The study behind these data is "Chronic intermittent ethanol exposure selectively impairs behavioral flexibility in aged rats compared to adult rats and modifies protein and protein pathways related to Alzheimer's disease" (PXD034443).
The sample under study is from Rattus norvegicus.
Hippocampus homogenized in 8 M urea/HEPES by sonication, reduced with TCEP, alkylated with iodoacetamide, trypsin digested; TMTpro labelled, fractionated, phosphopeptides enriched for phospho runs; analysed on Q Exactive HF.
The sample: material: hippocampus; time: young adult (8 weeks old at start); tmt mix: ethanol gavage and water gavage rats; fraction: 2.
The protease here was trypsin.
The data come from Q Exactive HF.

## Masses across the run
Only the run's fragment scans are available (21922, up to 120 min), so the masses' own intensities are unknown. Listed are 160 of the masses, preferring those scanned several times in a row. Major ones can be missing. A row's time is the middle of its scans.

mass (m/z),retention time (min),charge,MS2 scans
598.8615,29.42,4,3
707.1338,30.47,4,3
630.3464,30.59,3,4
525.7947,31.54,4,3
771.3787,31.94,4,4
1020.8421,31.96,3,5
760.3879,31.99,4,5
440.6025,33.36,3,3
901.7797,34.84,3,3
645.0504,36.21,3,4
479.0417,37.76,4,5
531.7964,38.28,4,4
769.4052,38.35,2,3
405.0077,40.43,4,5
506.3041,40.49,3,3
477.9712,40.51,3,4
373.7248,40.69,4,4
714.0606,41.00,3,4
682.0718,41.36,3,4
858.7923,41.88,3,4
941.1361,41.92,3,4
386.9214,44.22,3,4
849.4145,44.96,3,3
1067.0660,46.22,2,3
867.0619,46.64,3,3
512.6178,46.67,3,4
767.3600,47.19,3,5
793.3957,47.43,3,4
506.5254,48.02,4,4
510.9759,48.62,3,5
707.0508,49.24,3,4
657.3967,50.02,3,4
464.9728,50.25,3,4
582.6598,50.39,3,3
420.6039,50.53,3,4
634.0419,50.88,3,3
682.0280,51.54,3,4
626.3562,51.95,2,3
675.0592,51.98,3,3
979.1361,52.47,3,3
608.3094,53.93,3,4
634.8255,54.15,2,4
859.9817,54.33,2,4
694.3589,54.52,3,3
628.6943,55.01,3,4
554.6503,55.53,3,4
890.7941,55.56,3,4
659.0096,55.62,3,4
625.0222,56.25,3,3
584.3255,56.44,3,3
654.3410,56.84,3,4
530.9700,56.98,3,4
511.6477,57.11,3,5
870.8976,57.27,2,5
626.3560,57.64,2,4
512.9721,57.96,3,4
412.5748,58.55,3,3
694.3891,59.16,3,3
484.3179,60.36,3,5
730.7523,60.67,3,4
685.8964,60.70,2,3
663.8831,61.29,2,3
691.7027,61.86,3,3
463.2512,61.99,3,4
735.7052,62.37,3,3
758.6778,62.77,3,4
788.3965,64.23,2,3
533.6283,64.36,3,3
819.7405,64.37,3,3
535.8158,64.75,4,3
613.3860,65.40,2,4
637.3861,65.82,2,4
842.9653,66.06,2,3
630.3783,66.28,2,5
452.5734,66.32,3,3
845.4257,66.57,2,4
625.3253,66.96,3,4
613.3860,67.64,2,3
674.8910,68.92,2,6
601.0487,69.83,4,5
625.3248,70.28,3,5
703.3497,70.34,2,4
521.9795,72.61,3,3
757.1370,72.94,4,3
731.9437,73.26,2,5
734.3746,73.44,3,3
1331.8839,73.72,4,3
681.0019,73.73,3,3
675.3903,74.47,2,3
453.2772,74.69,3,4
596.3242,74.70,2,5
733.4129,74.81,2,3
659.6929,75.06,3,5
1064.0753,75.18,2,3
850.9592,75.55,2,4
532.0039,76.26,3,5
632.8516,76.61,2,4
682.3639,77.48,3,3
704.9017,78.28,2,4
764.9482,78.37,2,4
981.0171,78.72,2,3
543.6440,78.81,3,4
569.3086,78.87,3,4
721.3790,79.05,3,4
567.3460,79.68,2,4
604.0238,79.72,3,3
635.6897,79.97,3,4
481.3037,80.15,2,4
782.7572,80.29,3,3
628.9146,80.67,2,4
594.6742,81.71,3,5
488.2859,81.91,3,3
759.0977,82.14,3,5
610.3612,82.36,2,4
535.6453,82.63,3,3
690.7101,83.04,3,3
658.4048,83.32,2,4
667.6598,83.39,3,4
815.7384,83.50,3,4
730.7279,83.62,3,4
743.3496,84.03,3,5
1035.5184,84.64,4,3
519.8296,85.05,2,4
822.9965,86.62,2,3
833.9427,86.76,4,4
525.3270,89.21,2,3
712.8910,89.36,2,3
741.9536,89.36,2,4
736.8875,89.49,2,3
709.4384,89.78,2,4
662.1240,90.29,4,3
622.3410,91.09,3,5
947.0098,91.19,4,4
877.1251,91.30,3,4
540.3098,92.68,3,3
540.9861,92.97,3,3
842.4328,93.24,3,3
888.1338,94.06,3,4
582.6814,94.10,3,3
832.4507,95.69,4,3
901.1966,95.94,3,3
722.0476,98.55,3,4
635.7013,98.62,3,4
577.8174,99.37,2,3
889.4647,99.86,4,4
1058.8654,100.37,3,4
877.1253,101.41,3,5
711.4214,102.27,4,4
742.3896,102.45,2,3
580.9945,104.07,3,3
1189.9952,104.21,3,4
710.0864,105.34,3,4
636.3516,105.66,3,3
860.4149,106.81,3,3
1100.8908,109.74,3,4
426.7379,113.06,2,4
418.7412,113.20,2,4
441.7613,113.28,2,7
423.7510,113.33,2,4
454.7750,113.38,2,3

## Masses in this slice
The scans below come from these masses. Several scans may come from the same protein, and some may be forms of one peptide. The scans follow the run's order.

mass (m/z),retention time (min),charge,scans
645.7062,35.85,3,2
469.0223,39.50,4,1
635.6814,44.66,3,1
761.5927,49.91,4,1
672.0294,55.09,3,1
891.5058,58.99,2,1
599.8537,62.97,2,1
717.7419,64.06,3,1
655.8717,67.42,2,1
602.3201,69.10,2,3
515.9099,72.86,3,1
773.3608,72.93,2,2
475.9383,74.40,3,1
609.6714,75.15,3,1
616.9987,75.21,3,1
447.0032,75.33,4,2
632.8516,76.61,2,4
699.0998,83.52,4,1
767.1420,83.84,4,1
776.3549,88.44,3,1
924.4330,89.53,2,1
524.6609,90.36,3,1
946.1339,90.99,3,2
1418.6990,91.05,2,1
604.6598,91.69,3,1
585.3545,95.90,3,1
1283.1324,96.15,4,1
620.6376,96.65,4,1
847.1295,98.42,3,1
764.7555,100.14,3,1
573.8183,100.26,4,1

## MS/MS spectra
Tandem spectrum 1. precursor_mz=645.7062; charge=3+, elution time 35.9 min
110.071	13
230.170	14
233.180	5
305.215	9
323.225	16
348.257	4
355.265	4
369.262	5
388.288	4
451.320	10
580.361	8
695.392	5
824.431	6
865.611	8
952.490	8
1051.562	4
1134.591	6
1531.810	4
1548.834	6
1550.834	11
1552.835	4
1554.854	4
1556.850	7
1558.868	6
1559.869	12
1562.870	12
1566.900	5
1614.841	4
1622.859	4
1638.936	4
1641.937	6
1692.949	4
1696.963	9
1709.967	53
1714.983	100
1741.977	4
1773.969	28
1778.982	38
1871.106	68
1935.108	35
Possible sequences: {"(tmtpro)-K(tmtpro)M(ox)VQEDEK(tmtpro)": "90%"}
Protein: Rho guanine nucleotide exchange factor 9 (Arhgef9, Q9QX73)
What each peak is:
451.320,y1
580.361,y2
695.392,y3
824.431,y4
952.490,y5
1051.562,y6
369.262,b1 2+
1134.591,y7-CH4SO
1935.108,prec
305.215,tag ion

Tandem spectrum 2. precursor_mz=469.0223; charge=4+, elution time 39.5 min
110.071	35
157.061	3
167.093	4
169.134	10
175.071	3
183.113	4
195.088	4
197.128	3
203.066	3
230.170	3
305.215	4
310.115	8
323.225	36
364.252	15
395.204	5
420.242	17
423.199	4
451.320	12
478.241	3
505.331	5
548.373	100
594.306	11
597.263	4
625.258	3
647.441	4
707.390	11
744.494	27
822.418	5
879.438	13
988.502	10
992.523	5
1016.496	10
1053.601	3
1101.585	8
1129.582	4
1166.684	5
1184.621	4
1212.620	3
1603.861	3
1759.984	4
Possible sequences: {"(tmtpro)-ISSDLDGHPVPK(tmtpro)": "99%"}
Protein: Transketolase (Tkt, P50137)
What each peak is:
451.320,y1
548.373,y2
647.441,y3
744.494,y4
1053.601,y7
1166.684,y8
505.331,b2
707.390,b4
992.523,b7
1129.582,b8
1101.585,a8
157.061,internal SS-H2O
167.093,internal GH-CO
169.134,internal PV-CO
175.071,internal SS
195.088,internal GH
197.128,internal PV
203.066,internal SD
310.115,internal DGH
423.199,internal LDGH
110.071,immonium H
305.215,tag ion

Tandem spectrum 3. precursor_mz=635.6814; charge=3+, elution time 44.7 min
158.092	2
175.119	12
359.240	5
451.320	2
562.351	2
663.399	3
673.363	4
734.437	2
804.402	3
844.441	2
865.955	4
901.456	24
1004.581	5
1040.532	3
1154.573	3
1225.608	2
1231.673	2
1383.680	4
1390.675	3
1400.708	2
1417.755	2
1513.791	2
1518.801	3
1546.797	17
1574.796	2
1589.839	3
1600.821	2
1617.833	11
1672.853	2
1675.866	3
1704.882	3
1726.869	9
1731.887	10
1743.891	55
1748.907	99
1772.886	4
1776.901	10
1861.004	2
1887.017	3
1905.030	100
Possible sequences: {"(tmtpro)-SIGTANRPMGAGEALR": "99%"}
Protein: Interleukin enhancer-binding factor 3 (Ilf3, Q9JIL3)
What each peak is:
175.119,y1
359.240,y3
673.363,y7
804.402,y8
901.456,y9
1400.708,y14
1513.791,y15
562.351,b3
663.399,b4
734.437,b5
1004.581,b7
1417.755,b12
1546.797,b13
1617.833,b14
865.955,b15 2+
158.092,y1-NH3
1040.532,y10-NH3
1154.573,y11-NH3
1225.608,y12-NH3
1383.680,y14-NH3
1600.821,b14-NH3
1518.801,a13
1589.839,a14
1905.030,prec

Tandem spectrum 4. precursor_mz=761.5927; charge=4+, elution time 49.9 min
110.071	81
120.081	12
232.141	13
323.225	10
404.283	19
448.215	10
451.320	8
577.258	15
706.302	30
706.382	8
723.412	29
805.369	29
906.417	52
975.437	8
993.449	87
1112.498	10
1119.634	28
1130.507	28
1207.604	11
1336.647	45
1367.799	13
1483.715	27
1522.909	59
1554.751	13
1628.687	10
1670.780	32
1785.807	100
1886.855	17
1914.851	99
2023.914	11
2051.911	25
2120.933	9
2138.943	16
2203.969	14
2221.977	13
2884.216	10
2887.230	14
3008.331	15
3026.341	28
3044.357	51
Possible sequences: {"(tmtpro)-FRDPGSENEFADDEHSTVEESEGR": "99%"}
Protein: Sodium channel protein type 8 subunit alpha (Scn8a, O88420)
What each peak is:
232.141,y2
448.215,y4
577.258,y5
706.302,y6
805.369,y7
906.417,y8
993.449,y9
1130.507,y10
723.412,b3
1207.604,b8
1336.647,b9
1483.715,b10
1554.751,b11
975.437,y9-H2O
1112.498,y10-H2O
706.382,b3-NH3
2221.977,b17-NH3
110.071,immonium H
120.081,immonium F

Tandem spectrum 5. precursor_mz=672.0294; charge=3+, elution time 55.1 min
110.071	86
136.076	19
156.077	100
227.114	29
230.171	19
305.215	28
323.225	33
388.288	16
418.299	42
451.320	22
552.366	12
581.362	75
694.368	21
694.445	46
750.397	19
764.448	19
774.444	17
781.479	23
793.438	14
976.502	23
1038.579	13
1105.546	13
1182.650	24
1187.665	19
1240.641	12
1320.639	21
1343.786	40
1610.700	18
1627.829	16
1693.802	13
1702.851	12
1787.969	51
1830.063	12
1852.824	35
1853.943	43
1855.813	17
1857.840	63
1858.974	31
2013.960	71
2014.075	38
Possible sequences: {"(tmtpro)-LYISQESDK(tmtpro)DAH": "99%"}
Protein: Phosphatidylinositol 4-kinase alpha (Pi4ka, O08662)
What each peak is:
156.077,y1
227.114,y2
774.444,y4
976.502,y6
1105.546,y7
1320.639,y9
418.299,b1
581.362,b2
694.445,b3
781.479,b4
1038.579,b6
1240.641,b8
1787.969,b10
2014.075,prec
750.397,internal SDK(tmtpro)D
110.071,immonium H
136.076,immonium Y
305.215,tag ion

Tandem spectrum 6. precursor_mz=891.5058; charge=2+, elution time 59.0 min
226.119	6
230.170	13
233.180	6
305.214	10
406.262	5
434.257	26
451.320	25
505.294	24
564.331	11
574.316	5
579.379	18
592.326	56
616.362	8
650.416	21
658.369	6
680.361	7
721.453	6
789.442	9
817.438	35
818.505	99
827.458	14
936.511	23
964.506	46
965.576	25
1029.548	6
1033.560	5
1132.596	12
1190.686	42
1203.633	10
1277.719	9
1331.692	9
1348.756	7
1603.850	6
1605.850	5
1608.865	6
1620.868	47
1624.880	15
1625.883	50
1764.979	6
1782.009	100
Possible sequences: {"(tmtpro)-EASPQFPAAQK(tmtpro)": "99%"}
Protein: Protein tweety homolog 1 (Ttyh1, P0C5X8)
What each peak is:
451.320,y1
579.379,y2
650.416,y3
721.453,y4
818.505,y5
965.576,y6
1190.686,y8
1277.719,y9
1348.756,y10
434.257,b1
505.294,b2
592.326,b3
817.438,b5
964.506,b6
1132.596,b8
1203.633,b9
1331.692,b10
574.316,b3-H2O
406.262,a1
564.331,a3
789.442,a5
936.511,a6
1782.009,prec
226.119,internal PQ
305.214,tag ion

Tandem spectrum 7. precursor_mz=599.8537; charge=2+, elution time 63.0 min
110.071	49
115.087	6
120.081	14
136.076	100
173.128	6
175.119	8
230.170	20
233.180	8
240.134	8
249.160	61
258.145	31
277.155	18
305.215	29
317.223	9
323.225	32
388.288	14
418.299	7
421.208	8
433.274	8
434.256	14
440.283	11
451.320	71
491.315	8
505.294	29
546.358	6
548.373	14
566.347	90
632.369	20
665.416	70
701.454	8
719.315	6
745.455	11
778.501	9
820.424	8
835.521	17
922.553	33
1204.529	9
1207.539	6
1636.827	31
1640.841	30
Possible sequences: {"YLSGLVDK(tmtpro)": "99%"}
Protein: Phosphatidylinositol 4-kinase alpha (Pi4ka, O08662)
What each peak is:
451.320,y1
566.347,y2
665.416,y3
778.501,y4
835.521,y5
922.553,y6
277.155,b2
421.208,b4
249.160,a2
240.134,internal LSG-H2O
258.145,internal LSG
136.076,immonium Y
305.215,tag ion

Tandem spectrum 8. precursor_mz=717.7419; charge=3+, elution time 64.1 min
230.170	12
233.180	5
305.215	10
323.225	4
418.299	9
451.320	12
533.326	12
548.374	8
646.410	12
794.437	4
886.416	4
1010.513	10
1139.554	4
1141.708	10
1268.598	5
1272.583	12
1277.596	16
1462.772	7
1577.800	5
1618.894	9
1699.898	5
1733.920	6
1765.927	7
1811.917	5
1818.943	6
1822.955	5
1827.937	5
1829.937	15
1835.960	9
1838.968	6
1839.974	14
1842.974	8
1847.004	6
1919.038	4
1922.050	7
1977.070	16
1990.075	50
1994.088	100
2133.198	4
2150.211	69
Possible sequences: {"(tmtpro)-LDFNTDEEK(tmtpro)K(tmtpro)": "99%"}
Protein: Exosome RNA helicase MTR4 (Mtrex, A0A8I5ZXU0)
What each peak is:
451.320,y1
1141.708,y4
1618.894,y8
1733.920,y9
418.299,b1
533.326,b2
794.437,b4
1010.513,b6
1139.554,b7
1268.598,b8
305.215,tag ion

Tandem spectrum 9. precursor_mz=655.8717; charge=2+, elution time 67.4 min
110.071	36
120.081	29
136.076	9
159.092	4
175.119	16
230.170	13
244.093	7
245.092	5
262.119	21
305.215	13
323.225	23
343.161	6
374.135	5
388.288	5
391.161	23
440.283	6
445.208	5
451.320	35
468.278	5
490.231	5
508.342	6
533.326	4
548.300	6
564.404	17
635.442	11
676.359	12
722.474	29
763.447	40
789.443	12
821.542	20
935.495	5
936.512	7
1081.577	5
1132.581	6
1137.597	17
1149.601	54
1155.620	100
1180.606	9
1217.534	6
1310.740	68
Possible sequences: {"(tmtpro)-AGDAGIFISR": "99%"}
Protein: Scribble planar cell polarity protein (Scrib, A0ABK0LKA1)
What each peak is:
175.119,y1
763.447,y7
935.495,y9
548.300,b3
676.359,b5
789.443,b6
936.512,b7
1310.740,prec
120.081,immonium F
305.215,tag ion

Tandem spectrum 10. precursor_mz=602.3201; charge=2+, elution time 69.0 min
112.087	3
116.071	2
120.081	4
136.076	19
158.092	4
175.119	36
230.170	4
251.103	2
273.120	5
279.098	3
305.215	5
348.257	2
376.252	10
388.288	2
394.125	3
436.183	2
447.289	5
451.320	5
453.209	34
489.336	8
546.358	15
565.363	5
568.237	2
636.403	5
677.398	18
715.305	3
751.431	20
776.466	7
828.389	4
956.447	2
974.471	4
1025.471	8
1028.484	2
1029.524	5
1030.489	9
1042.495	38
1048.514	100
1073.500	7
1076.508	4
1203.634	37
Possible sequences: {"(tmtpro)-ALFDYDR": "99%"}
Protein: Disks large homolog 3 (Dlg3, Q62936)
What each peak is:
175.119,y1
453.209,y3
568.237,y4
715.305,y5
828.389,y6
376.252,b1
489.336,b2
636.403,b3
751.431,b4
1029.524,b6
158.092,y1-NH3
273.120,y2-NH3
436.183,y3-NH3
348.257,a1
1203.634,prec
394.125,internal DYD
112.087,immonium R-NH3
120.081,immonium F
136.076,immonium Y
305.215,tag ion

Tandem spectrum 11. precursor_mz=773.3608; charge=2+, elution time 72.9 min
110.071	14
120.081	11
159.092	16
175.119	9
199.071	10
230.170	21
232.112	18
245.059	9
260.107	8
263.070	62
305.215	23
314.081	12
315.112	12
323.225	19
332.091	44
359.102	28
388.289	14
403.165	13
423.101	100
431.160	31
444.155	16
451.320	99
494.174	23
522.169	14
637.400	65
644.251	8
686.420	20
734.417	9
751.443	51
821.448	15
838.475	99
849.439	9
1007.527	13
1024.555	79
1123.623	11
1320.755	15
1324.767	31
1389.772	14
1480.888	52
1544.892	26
Possible sequences: {"M(ox)DC(cam)VWSNWK(tmtpro)": "99%"}
Protein: Isoform RTN1-S of Reticulon-1 (Rtn1, Q64548-2)
What each peak is:
451.320,y1
637.400,y2
751.443,y3
838.475,y4
1024.555,y5
1123.623,y6
263.070,b2
423.101,b3
522.169,b4
734.417,y3-NH3
821.448,y4-NH3
1007.527,y5-NH3
199.071,b2-CH4SO
245.059,b2-H2O
359.102,b3-CH4SO
644.251,b5-CH4SO
494.174,a4
232.112,internal C(cam)V-CO
260.107,internal C(cam)V
159.092,immonium W
305.215,tag ion

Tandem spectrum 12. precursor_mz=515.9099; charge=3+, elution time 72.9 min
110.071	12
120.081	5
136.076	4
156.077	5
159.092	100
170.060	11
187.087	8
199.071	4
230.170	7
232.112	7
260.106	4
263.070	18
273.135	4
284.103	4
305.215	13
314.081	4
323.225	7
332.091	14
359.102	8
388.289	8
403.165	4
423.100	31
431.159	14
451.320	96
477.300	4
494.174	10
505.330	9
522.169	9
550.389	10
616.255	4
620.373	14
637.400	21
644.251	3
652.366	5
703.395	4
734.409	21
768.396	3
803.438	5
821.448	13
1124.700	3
Same neutral mass as scan 11, at another charge and at about the same time. The peaks in common include scan 11's b2, b3, b4, y1 and y2.
Possible sequences: {"M(ox)DC(cam)VWSNWK(tmtpro)": "99%"}
Protein: Isoform RTN1-S of Reticulon-1 (Rtn1, Q64548-2)
What each peak is:
451.320,y1
637.400,y2
263.070,b2
423.100,b3
522.169,b4
620.373,y2-NH3
734.409,y3-NH3
821.448,y4-NH3
199.071,b2-CH4SO
359.102,b3-CH4SO
644.251,b5-CH4SO
494.174,a4
232.112,internal C(cam)V-CO
260.106,internal C(cam)V
159.092,immonium W
305.215,tag ion

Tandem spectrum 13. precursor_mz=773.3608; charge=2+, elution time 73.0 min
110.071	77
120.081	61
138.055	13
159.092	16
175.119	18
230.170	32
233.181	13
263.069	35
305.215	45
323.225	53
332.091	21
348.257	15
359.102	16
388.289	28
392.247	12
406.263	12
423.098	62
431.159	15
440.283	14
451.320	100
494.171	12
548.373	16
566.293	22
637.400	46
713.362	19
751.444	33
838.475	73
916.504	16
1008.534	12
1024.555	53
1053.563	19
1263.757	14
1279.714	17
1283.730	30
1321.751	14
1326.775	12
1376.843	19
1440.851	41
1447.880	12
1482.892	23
The same precursor as scan 11 and at about the same time. Shared peaks include that scan's b2, b3, y1, y2, y3, y4 and y5.
Possible sequences: {"M(ox)DC(cam)VWSNWK(tmtpro)": "99%"}
Protein: Isoform RTN1-S of Reticulon-1 (Rtn1, Q64548-2)
What each peak is:
451.320,y1
637.400,y2
751.444,y3
838.475,y4
1024.555,y5
263.069,b2
423.098,b3
359.102,b3-CH4SO
159.092,immonium W
305.215,tag ion

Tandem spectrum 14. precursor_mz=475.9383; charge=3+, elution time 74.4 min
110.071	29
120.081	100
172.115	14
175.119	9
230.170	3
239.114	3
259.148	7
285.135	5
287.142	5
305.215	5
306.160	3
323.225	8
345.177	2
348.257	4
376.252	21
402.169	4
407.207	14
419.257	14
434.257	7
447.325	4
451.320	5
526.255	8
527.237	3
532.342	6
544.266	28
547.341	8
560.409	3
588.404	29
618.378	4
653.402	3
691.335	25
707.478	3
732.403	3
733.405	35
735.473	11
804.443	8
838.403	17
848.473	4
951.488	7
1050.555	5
Possible sequences: {"(tmtpro)-AVLFFHTMR": "99%"}
Protein: Transketolase (Tkt, P50137)
What each peak is:
175.119,y1
306.160,y2
407.207,y3
544.266,y4
691.335,y5
838.403,y6
951.488,y7
1050.555,y8
376.252,b1
588.404,b3
735.473,b4
526.255,y4-H2O
527.237,y4-NH3
348.257,a1
447.325,a2
560.409,a3
707.478,a4
239.114,internal HT
285.135,internal FH
110.071,immonium H
120.081,immonium F
305.215,tag ion

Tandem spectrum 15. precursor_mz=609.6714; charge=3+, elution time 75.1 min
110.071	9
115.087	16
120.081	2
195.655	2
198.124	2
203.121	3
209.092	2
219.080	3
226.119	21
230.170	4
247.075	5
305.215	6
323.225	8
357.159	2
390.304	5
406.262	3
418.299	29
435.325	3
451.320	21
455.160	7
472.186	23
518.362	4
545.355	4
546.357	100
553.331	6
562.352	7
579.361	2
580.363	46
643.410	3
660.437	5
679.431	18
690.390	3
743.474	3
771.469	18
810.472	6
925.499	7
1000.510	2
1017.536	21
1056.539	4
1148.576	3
Possible sequences: {"(tmtpro)-IQPQMDMVEK(tmtpro)": "99%"}
Protein: protein-ribulosamine 3-kinase (Fn3krp, F7F739)
What each peak is:
451.320,y1
580.363,y2
679.431,y3
810.472,y4
925.499,y5
1056.539,y6
418.299,b1
546.357,b2
643.410,b3
771.469,b4
1017.536,b6
1148.576,b7
562.352,y2-H2O
1000.510,b6-NH3
390.304,a1
518.362,a2
743.474,a4
198.124,internal QP-CO
219.080,internal MD-CO
226.119,internal QP
247.075,internal MD
357.159,internal PQM
472.186,internal PQMD
305.215,tag ion

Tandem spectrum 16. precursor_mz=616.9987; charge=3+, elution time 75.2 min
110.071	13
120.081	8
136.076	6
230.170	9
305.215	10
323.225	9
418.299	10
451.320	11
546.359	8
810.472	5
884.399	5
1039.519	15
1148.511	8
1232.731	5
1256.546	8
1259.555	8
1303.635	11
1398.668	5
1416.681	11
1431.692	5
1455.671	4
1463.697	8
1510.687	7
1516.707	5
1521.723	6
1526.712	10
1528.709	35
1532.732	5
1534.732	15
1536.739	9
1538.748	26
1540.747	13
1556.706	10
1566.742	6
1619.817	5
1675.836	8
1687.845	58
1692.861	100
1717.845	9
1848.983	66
Possible sequences: {"(tmtpro)-IQPQMDMVEK(tmtpro) plus a sodium ion in place of a proton (+21.982 Da), site not determined": "40%", "something else": "60%"}
Protein: protein-ribulosamine 3-kinase (Fn3krp, F7F739), if the peptide is right
What each peak is:
451.320,y1
810.472,y4
1303.635,y8
1431.692,y9
418.299,b1
546.359,b2
1039.519,b6
1398.668,b9
1848.983,prec
305.215,tag ion

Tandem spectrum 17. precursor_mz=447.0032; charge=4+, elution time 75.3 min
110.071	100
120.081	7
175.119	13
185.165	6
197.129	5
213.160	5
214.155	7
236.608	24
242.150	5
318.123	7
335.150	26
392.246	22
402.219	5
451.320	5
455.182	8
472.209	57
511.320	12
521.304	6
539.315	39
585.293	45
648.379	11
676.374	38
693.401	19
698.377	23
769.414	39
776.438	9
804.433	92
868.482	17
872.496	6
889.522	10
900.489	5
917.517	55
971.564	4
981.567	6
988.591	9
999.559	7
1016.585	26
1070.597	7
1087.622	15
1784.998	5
Possible sequences: {"(tmtpro)-SFHQLVALLHC(cam)R": "99%"}
Protein: Protein tweety homolog 1 (Ttyh1, P0C5X8)
What each peak is:
175.119,y1
335.150,y2
472.209,y3
236.608,y3 2+
585.293,y4
698.377,y5
769.414,y6
868.482,y7
981.567,y8
392.246,b1
539.315,b2
676.374,b3
804.433,b4
917.517,b5
1016.585,b6
1087.622,b7
318.123,y2-NH3
455.182,y3-NH3
521.304,b2-H2O
900.489,b5-NH3
999.559,b6-NH3
1070.597,b7-NH3
511.320,a2
648.379,a3
776.438,a4
889.522,a5
988.591,a6
1784.998,prec
185.165,internal LV-CO
213.160,internal LV
214.155,internal QL-CO
242.150,internal QL
110.071,immonium H
120.081,immonium F

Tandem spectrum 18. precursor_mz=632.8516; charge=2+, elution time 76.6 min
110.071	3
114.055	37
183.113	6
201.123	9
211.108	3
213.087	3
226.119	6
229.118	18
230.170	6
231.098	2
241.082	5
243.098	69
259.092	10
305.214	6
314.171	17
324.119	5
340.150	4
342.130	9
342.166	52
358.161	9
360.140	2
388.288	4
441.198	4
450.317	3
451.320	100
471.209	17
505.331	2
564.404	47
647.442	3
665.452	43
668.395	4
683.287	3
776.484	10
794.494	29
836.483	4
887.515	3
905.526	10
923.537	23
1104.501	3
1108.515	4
Possible sequences: {"(ac)-AEVEETLK(tmtpro)": "99%"}
Protein: Dynein light chain roadblock-type 1 (Dynlrb1, P62628)
What each peak is:
451.320,y1
564.404,y2
665.452,y3
794.494,y4
923.537,y5
114.055,b1
243.098,b2
342.166,b3
471.209,b4
647.442,y3-H2O
776.484,y4-H2O
905.526,y5-H2O
683.287,b6-H2O
314.171,a3
201.123,internal EV-CO
211.108,internal EV-H2O
213.087,internal ET-H2O
229.118,internal EV
231.098,internal ET
241.082,internal EE-H2O
259.092,internal EE
340.150,internal EVE-H2O
342.130,internal EET-H2O
358.161,internal EVE
360.140,internal EET
305.214,tag ion

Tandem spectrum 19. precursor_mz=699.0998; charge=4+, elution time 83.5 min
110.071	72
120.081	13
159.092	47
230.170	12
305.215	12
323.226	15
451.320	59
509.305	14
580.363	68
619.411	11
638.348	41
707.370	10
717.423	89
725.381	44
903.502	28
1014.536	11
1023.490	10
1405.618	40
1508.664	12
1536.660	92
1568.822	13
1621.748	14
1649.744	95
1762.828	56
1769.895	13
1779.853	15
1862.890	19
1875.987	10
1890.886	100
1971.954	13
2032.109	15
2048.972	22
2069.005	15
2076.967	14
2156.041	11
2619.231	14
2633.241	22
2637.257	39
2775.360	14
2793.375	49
Possible sequences: no peptide assigned

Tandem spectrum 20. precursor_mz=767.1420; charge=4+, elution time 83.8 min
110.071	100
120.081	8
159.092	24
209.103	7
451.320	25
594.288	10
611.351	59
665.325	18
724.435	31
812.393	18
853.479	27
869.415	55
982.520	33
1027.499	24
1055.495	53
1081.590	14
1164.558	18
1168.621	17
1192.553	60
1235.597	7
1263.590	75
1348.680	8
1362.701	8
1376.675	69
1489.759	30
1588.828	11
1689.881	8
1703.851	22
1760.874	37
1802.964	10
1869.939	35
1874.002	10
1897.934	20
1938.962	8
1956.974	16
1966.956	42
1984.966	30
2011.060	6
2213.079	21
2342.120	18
Possible sequences: {"(tmtpro)-C(cam)EAFGWHAIIVDGHSVEELC(cam)K(tmtpro)": "99%"}
Protein: Transketolase (Tkt, P50137)
What each peak is:
451.320,y1
611.351,y2
724.435,y3
853.479,y4
982.520,y5
1081.590,y6
1168.621,y7
1362.701,y9
1689.881,y12
1802.964,y13
1874.002,y14
2011.060,y15
594.288,b2
665.325,b3
812.393,b4
869.415,b5
1055.495,b6
1192.553,b7
1263.590,b8
1376.675,b9
1489.759,b10
1588.828,b11
1703.851,b12
1760.874,b13
1897.934,b14
1984.966,b15
2213.079,b17
2342.120,b18
1966.956,b15-H2O
1027.499,a6
1164.558,a7
1235.597,a8
1348.680,a9
1869.939,a14
1956.974,a15
209.103,internal HA
110.071,immonium H
120.081,immonium F
159.092,immonium W

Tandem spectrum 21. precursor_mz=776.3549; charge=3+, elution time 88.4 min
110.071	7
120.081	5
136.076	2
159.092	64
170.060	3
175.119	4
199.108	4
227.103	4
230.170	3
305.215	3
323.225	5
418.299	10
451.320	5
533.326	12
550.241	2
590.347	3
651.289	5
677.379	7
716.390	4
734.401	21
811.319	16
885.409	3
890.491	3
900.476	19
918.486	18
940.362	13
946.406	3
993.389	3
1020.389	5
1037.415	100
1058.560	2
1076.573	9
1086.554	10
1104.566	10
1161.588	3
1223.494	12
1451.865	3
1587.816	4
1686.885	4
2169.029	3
Possible sequences: {"(tmtpro)-LN(deam)GSGPSWWPEC(cam)TC(cam)TNR": "99%"}
Protein: Disks large homolog 3 (Dlg3, Q62936)
What each peak is:
175.119,y1
550.241,y4
651.289,y5
811.319,y6
940.362,y7
1037.415,y8
1223.494,y9
418.299,b1
533.326,b2
590.347,b3
677.379,b4
734.401,b5
918.486,b7
1104.566,b8
1020.389,y8-NH3
716.390,b5-H2O
900.476,b7-H2O
1086.554,b8-H2O
890.491,a7
1076.573,a8
199.108,internal PE-CO
227.103,internal PE
159.092,immonium W
305.215,tag ion

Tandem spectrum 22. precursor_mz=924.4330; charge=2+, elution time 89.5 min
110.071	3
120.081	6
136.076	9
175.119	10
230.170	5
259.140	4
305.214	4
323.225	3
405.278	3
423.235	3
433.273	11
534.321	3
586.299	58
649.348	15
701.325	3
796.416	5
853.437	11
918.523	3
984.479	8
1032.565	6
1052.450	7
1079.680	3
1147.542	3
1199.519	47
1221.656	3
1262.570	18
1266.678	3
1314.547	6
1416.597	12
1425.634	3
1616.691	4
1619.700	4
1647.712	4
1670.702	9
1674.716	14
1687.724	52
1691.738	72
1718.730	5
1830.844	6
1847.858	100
Possible sequences: {"(tmtpro)-QTDFGMYDYFTR": "99%"}
Protein: Phosphatidylinositol 4-kinase alpha (Pi4ka, O08662)
What each peak is:
175.119,y1
423.235,y3
586.299,y4
701.325,y5
1052.450,y8
1199.519,y9
1314.547,y10
433.273,b1
534.321,b2
649.348,b3
796.416,b4
853.437,b5
984.479,b6
1147.542,b7
1262.570,b8
1425.634,b9
259.140,y2-NH3
405.278,a1
1847.858,prec
120.081,immonium F
136.076,immonium Y
305.214,tag ion

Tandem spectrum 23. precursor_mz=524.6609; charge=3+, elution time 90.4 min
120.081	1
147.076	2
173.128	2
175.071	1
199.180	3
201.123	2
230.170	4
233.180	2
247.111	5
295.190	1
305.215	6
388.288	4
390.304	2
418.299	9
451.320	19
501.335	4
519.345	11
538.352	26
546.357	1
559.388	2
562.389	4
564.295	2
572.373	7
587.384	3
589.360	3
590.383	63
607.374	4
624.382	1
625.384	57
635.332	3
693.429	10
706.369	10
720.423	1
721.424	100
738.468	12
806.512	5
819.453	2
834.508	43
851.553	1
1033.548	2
Possible sequences: {"(tmtpro)-LTAMLISSK(tmtpro)": "99%"}
Protein: Phosphatidylinositol 4-kinase alpha (Pi4ka, O08662)
What each peak is:
451.320,y1
538.352,y2
625.384,y3
738.468,y4
851.553,y5
418.299,b1
519.345,b2
590.383,b3
721.424,b4
834.508,b5
607.374,y3-H2O
501.335,b2-H2O
572.373,b3-H2O
390.304,a1
562.389,a3
693.429,a4
806.512,a5
147.076,internal SS-CO
173.128,internal IS-CO
175.071,internal SS
201.123,internal IS
305.215,tag ion

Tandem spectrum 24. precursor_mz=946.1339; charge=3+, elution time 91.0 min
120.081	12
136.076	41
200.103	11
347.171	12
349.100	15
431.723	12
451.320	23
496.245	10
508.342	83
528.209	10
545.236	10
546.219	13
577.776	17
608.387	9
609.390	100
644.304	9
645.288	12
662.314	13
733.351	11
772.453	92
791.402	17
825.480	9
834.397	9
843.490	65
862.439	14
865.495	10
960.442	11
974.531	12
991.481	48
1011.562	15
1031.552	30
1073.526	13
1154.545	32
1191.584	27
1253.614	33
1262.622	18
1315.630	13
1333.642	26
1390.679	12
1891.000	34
Possible sequences: {"QAFTDVATGSLGQGLGAAC(cam)GMAYTGK(tmtpro)": "99%"}
Protein: Transketolase (Tkt, P50137)
What each peak is:
451.320,y1
508.342,y2
609.390,y3
772.453,y4
843.490,y5
974.531,y6
1031.552,y7
1191.584,y8
1262.622,y9
1390.679,y11
200.103,b2
347.171,b3
662.314,b6
733.351,b7
834.397,b8
1333.642,b14
825.480,y5-H2O
545.236,b5-H2O
546.219,b5-NH3
644.304,b6-H2O
645.288,b6-NH3
960.442,b10-H2O
1073.526,b11-H2O
1315.630,b14-H2O
349.100,internal C(cam)GM
120.081,immonium F
136.076,immonium Y

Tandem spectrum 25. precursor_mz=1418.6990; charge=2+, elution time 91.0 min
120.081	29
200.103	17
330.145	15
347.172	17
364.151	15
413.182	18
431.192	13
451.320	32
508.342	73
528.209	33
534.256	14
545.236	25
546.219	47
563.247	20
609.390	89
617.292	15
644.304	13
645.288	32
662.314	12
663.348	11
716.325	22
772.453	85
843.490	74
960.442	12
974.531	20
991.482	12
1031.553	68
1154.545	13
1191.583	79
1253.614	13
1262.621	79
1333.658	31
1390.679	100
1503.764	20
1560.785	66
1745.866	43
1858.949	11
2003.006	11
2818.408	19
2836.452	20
The same neutral mass as scan 24, at another charge and at about the same time. The peaks in common include that scan's y3, y4, y5, y6, y7, y8, y9 and y11.
Possible sequences: {"QAFTDVATGSLGQGLGAAC(cam)GMAYTGK(tmtpro)": "99%"}
Protein: Transketolase (Tkt, P50137)
What each peak is:
451.320,y1
508.342,y2
609.390,y3
772.453,y4
843.490,y5
974.531,y6
1031.553,y7
1191.583,y8
1262.621,y9
1390.679,y11
1560.785,y13
1745.866,y15
1858.949,y16
2003.006,y18
200.103,b2
347.172,b3
563.247,b5
662.314,b6
330.145,b3-NH3
431.192,b4-NH3
545.236,b5-H2O
546.219,b5-NH3
644.304,b6-H2O
645.288,b6-NH3
716.325,b7-NH3
960.442,b10-H2O
364.151,internal FTD
120.081,immonium F

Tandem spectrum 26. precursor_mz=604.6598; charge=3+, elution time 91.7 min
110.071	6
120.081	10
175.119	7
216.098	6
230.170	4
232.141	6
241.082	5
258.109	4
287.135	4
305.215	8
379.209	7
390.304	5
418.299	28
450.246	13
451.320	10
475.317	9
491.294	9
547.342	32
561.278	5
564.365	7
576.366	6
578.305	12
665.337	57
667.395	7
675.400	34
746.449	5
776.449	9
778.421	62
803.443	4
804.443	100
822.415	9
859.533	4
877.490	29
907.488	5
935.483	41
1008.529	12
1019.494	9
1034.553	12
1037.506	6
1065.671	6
Possible sequences: {"(tmtpro)-LEQEMVLSQAFGR": "99%"}
Protein: Diacylglycerol lipase-alpha (Dagla, Q5YLM1)
What each peak is:
175.119,y1
232.141,y2
379.209,y3
450.246,y4
578.305,y5
665.337,y6
778.421,y7
877.490,y8
1008.529,y9
418.299,b1
547.342,b2
675.400,b3
804.443,b4
935.483,b5
1034.553,b6
561.278,y5-NH3
390.304,a1
776.449,a4
907.488,a5
216.098,internal SQ
258.109,internal EQ
287.135,internal SQA
120.081,immonium F
305.215,tag ion

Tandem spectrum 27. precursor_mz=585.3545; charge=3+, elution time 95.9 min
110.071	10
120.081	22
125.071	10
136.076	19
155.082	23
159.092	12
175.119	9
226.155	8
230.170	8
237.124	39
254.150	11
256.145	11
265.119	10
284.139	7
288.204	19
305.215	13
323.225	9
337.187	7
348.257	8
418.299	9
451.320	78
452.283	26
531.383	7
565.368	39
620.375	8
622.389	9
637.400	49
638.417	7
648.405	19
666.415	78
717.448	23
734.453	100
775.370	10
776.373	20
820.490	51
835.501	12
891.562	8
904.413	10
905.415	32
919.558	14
Possible sequences: {"(tmtpro)-FLTPGVTPWK(tmtpro)": "99%"}
Protein: Acid sphingomyelinase-like phosphodiesterase (Smpdl3b, Q4V7D9)
What each peak is:
451.320,y1
637.400,y2
734.453,y3
835.501,y4
452.283,b1
565.368,b2
666.415,b3
820.490,b5
919.558,b6
620.375,y2-NH3
648.405,b3-H2O
638.417,a3
891.562,a6
155.082,internal PG
254.150,internal PGV
256.145,internal PW-CO
284.139,internal PW
120.081,immonium F
159.092,immonium W
305.215,tag ion

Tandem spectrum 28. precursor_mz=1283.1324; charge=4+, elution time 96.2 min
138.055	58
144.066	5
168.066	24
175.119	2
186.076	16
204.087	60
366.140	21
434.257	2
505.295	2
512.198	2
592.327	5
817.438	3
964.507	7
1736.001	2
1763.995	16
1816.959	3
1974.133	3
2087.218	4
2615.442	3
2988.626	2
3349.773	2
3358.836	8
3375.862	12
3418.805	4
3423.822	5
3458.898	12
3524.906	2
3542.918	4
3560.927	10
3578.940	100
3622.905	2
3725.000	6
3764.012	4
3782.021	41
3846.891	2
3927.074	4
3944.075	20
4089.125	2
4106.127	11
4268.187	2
Possible sequences: unknown

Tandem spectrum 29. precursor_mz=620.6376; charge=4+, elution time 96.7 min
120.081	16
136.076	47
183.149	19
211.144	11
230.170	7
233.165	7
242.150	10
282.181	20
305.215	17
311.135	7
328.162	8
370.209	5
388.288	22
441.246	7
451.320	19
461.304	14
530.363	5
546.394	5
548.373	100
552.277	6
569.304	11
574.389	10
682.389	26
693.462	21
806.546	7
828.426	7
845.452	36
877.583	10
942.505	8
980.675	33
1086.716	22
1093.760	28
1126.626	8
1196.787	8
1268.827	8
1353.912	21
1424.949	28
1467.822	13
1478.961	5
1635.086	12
Possible sequences: {"LQQAQLYPIAIFIK(tmtpro)PK(tmtpro)": "99%"}
Protein: Disks large homolog 3 (Dlg3, Q62936)
What each peak is:
451.320,y1
548.373,y2
980.675,y3
1093.760,y4
1353.912,y6
1424.949,y7
1635.086,y9
242.150,b2
370.209,b3
441.246,b4
569.304,b5
682.389,b6
845.452,b7
942.505,b8
1126.626,b10
530.363,y2-H2O
552.277,b5-NH3
828.426,b7-NH3
183.149,internal PI-CO
211.144,internal PI
282.181,internal PIA
328.162,internal QQA
546.394,internal IK(tmtpro)
693.462,internal FIK(tmtpro)
806.546,internal IFIK(tmtpro)
120.081,immonium F
136.076,immonium Y
305.215,tag ion

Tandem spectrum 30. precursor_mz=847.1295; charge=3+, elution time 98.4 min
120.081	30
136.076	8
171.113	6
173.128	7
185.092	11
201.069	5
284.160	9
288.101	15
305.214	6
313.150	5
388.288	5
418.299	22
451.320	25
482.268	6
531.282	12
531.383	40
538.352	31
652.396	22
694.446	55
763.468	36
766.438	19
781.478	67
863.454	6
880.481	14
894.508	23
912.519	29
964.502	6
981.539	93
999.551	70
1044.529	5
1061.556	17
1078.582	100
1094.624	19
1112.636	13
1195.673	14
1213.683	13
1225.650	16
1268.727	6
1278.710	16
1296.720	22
Possible sequences: {"(tmtpro)-LIYSMSLTTFPTNNNSK(tmtpro)": "99%"}
Protein: NADH-ubiquinone oxidoreductase chain 2 (ND2, Q5UAJ8)
What each peak is:
451.320,y1
538.352,y2
652.396,y3
766.438,y4
880.481,y5
1078.582,y7
1225.650,y8
418.299,b1
531.383,b2
694.446,b3
781.478,b4
912.519,b5
999.551,b6
1112.636,b7
1213.683,b8
863.454,y5-NH3
964.502,y6-NH3
482.268,y6-H2O 2+
531.282,y7-NH3 2+
763.468,b4-H2O
894.508,b5-H2O
1094.624,b7-H2O
1195.673,b8-H2O
1296.720,b9-H2O
313.150,internal PTN
120.081,immonium F
136.076,immonium Y
305.214,tag ion

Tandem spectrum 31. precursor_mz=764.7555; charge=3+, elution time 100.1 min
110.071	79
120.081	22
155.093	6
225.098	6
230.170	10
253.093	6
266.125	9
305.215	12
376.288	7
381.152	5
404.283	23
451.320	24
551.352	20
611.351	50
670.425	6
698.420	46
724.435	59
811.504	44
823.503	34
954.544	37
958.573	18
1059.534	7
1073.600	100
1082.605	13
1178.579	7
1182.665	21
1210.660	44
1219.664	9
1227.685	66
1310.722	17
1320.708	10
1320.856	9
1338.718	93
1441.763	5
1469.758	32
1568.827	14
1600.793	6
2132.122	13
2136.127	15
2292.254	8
Possible sequences: {"(tmtpro)-VFFLFDHQMVLC(cam)K(tmtpro)": "99%"}
Protein: Rho guanine nucleotide exchange factor 9 (Arhgef9, Q9QX73)
What each peak is:
451.320,y1
611.351,y2
724.435,y3
823.503,y4
954.544,y5
1082.605,y6
1219.664,y7
404.283,b1
551.352,b2
698.420,b3
811.504,b4
958.573,b5
1073.600,b6
1210.660,b7
1338.718,b8
1469.758,b9
1568.827,b10
1320.708,b8-H2O
376.288,a1
670.425,a3
1182.665,a7
1310.722,a8
1441.763,a9
2292.254,prec
225.098,internal DH-CO
253.093,internal DH
266.125,internal HQ
381.152,internal DHQ
110.071,immonium H
120.081,immonium F
305.215,tag ion

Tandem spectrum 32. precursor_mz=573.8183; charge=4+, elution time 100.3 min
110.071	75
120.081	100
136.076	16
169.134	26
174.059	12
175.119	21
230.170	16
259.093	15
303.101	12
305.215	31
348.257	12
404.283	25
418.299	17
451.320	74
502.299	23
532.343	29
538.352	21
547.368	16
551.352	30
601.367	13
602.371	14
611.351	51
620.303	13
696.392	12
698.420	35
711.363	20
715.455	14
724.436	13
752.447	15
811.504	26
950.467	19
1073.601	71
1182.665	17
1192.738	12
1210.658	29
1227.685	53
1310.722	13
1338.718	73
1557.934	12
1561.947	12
The same neutral mass as scan 31, in a different charge state and at about the same time. Recurring here: scan 31's b3, b4, b6, b7, b8, y1, y2 and y3.
Possible sequences: {"(tmtpro)-VFFLFDHQMVLC(cam)K(tmtpro)": "99%"}
Protein: Rho guanine nucleotide exchange factor 9 (Arhgef9, Q9QX73)
What each peak is:
451.320,y1
611.351,y2
724.436,y3
404.283,b1
551.352,b2
698.420,b3
811.504,b4
1073.601,b6
1210.658,b7
1338.718,b8
1182.665,a7
1310.722,a8
110.071,immonium H
120.081,immonium F
305.215,tag ion

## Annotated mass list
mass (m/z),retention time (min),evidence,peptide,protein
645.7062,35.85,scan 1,(tmtpro)-K(tmtpro)M(ox)VQEDEK(tmtpro),Arhgef9
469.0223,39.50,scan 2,(tmtpro)-ISSDLDGHPVPK(tmtpro),Tkt
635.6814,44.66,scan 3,(tmtpro)-SIGTANRPMGAGEALR,Ilf3
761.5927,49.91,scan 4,(tmtpro)-FRDPGSENEFADDEHSTVEESEGR,Scn8a
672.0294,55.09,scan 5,(tmtpro)-LYISQESDK(tmtpro)DAH,Pi4ka
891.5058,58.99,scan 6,(tmtpro)-EASPQFPAAQK(tmtpro),Ttyh1
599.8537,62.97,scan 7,YLSGLVDK(tmtpro),Pi4ka
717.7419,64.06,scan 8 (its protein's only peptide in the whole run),(tmtpro)-LDFNTDEEK(tmtpro)K(tmtpro),Mtrex (rests on one peptide)
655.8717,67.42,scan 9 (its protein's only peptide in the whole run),(tmtpro)-AGDAGIFISR,Scrib (rests on one peptide)
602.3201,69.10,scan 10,(tmtpro)-ALFDYDR,Dlg3
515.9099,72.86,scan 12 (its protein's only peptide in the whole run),M(ox)DC(cam)VWSNWK(tmtpro),Rtn1 (rests on one peptide)
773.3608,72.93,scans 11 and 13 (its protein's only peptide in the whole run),M(ox)DC(cam)VWSNWK(tmtpro),Rtn1 (rests on one peptide)
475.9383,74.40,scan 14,(tmtpro)-AVLFFHTMR,Tkt
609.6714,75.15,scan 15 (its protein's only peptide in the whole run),(tmtpro)-IQPQMDMVEK(tmtpro),Fn3krp (rests on one peptide)
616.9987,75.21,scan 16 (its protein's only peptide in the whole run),"(tmtpro)-IQPQMDMVEK(tmtpro) and a sodium ion in place of a proton (+21.982 Da), position not fixed by the fragments (only a guess)","Fn3krp, if the peptide is right (rests on one peptide)"
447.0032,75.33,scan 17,(tmtpro)-SFHQLVALLHC(cam)R,Ttyh1
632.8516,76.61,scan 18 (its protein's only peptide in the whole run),(ac)-AEVEETLK(tmtpro),Dynlrb1 (rests on one peptide)
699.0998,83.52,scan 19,not assigned,-
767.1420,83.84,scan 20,(tmtpro)-C(cam)EAFGWHAIIVDGHSVEELC(cam)K(tmtpro),Tkt
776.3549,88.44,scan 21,(tmtpro)-LN(deam)GSGPSWWPEC(cam)TC(cam)TNR,Dlg3
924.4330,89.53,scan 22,(tmtpro)-QTDFGMYDYFTR,Pi4ka
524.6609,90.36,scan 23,(tmtpro)-LTAMLISSK(tmtpro),Pi4ka
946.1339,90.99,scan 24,QAFTDVATGSLGQGLGAAC(cam)GMAYTGK(tmtpro),Tkt
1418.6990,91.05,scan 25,QAFTDVATGSLGQGLGAAC(cam)GMAYTGK(tmtpro),Tkt
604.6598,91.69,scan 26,(tmtpro)-LEQEMVLSQAFGR,Dagla
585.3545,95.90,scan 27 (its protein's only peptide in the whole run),(tmtpro)-FLTPGVTPWK(tmtpro),Smpdl3b (rests on one peptide)
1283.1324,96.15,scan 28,not assigned,-
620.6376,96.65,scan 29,LQQAQLYPIAIFIK(tmtpro)PK(tmtpro),Dlg3
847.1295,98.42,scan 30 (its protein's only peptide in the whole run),(tmtpro)-LIYSMSLTTFPTNNNSK(tmtpro),ND2 (rests on one peptide)
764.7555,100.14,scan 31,(tmtpro)-VFFLFDHQMVLC(cam)K(tmtpro),Arhgef9
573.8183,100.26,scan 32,(tmtpro)-VFFLFDHQMVLC(cam)K(tmtpro),Arhgef9

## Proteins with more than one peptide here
- Scans 1, 31 and 32: 2 peptides of Rho guanine nucleotide exchange factor 9 (Arhgef9, Q9QX73). These scans cover residues 346-358 and 432-439 of its 493 residues.
- Scans 2, 14, 20, 24 and 25: 4 peptides of Transketolase (Tkt, P50137). These scans cover residues 49-57, 103-140 and 206-226 of its 623 residues.
- Scans 5, 7, 22 and 23: 4 peptides of Phosphatidylinositol 4-kinase alpha (Pi4ka, O08662). These scans cover residues 593-604, 983-990, 1190-1198 and 1905-1916 of its 2096 residues.
- Scans 6 and 17: 2 peptides of Protein tweety homolog 1 (Ttyh1, P0C5X8). These scans cover residues 335-345 and 360-371 of its 450 residues.
- Scans 10, 21 and 29: 3 peptides of Disks large homolog 3 (Dlg3, Q62936). These scans cover residues 98-114, 526-532 and 763-778 of its 849 residues.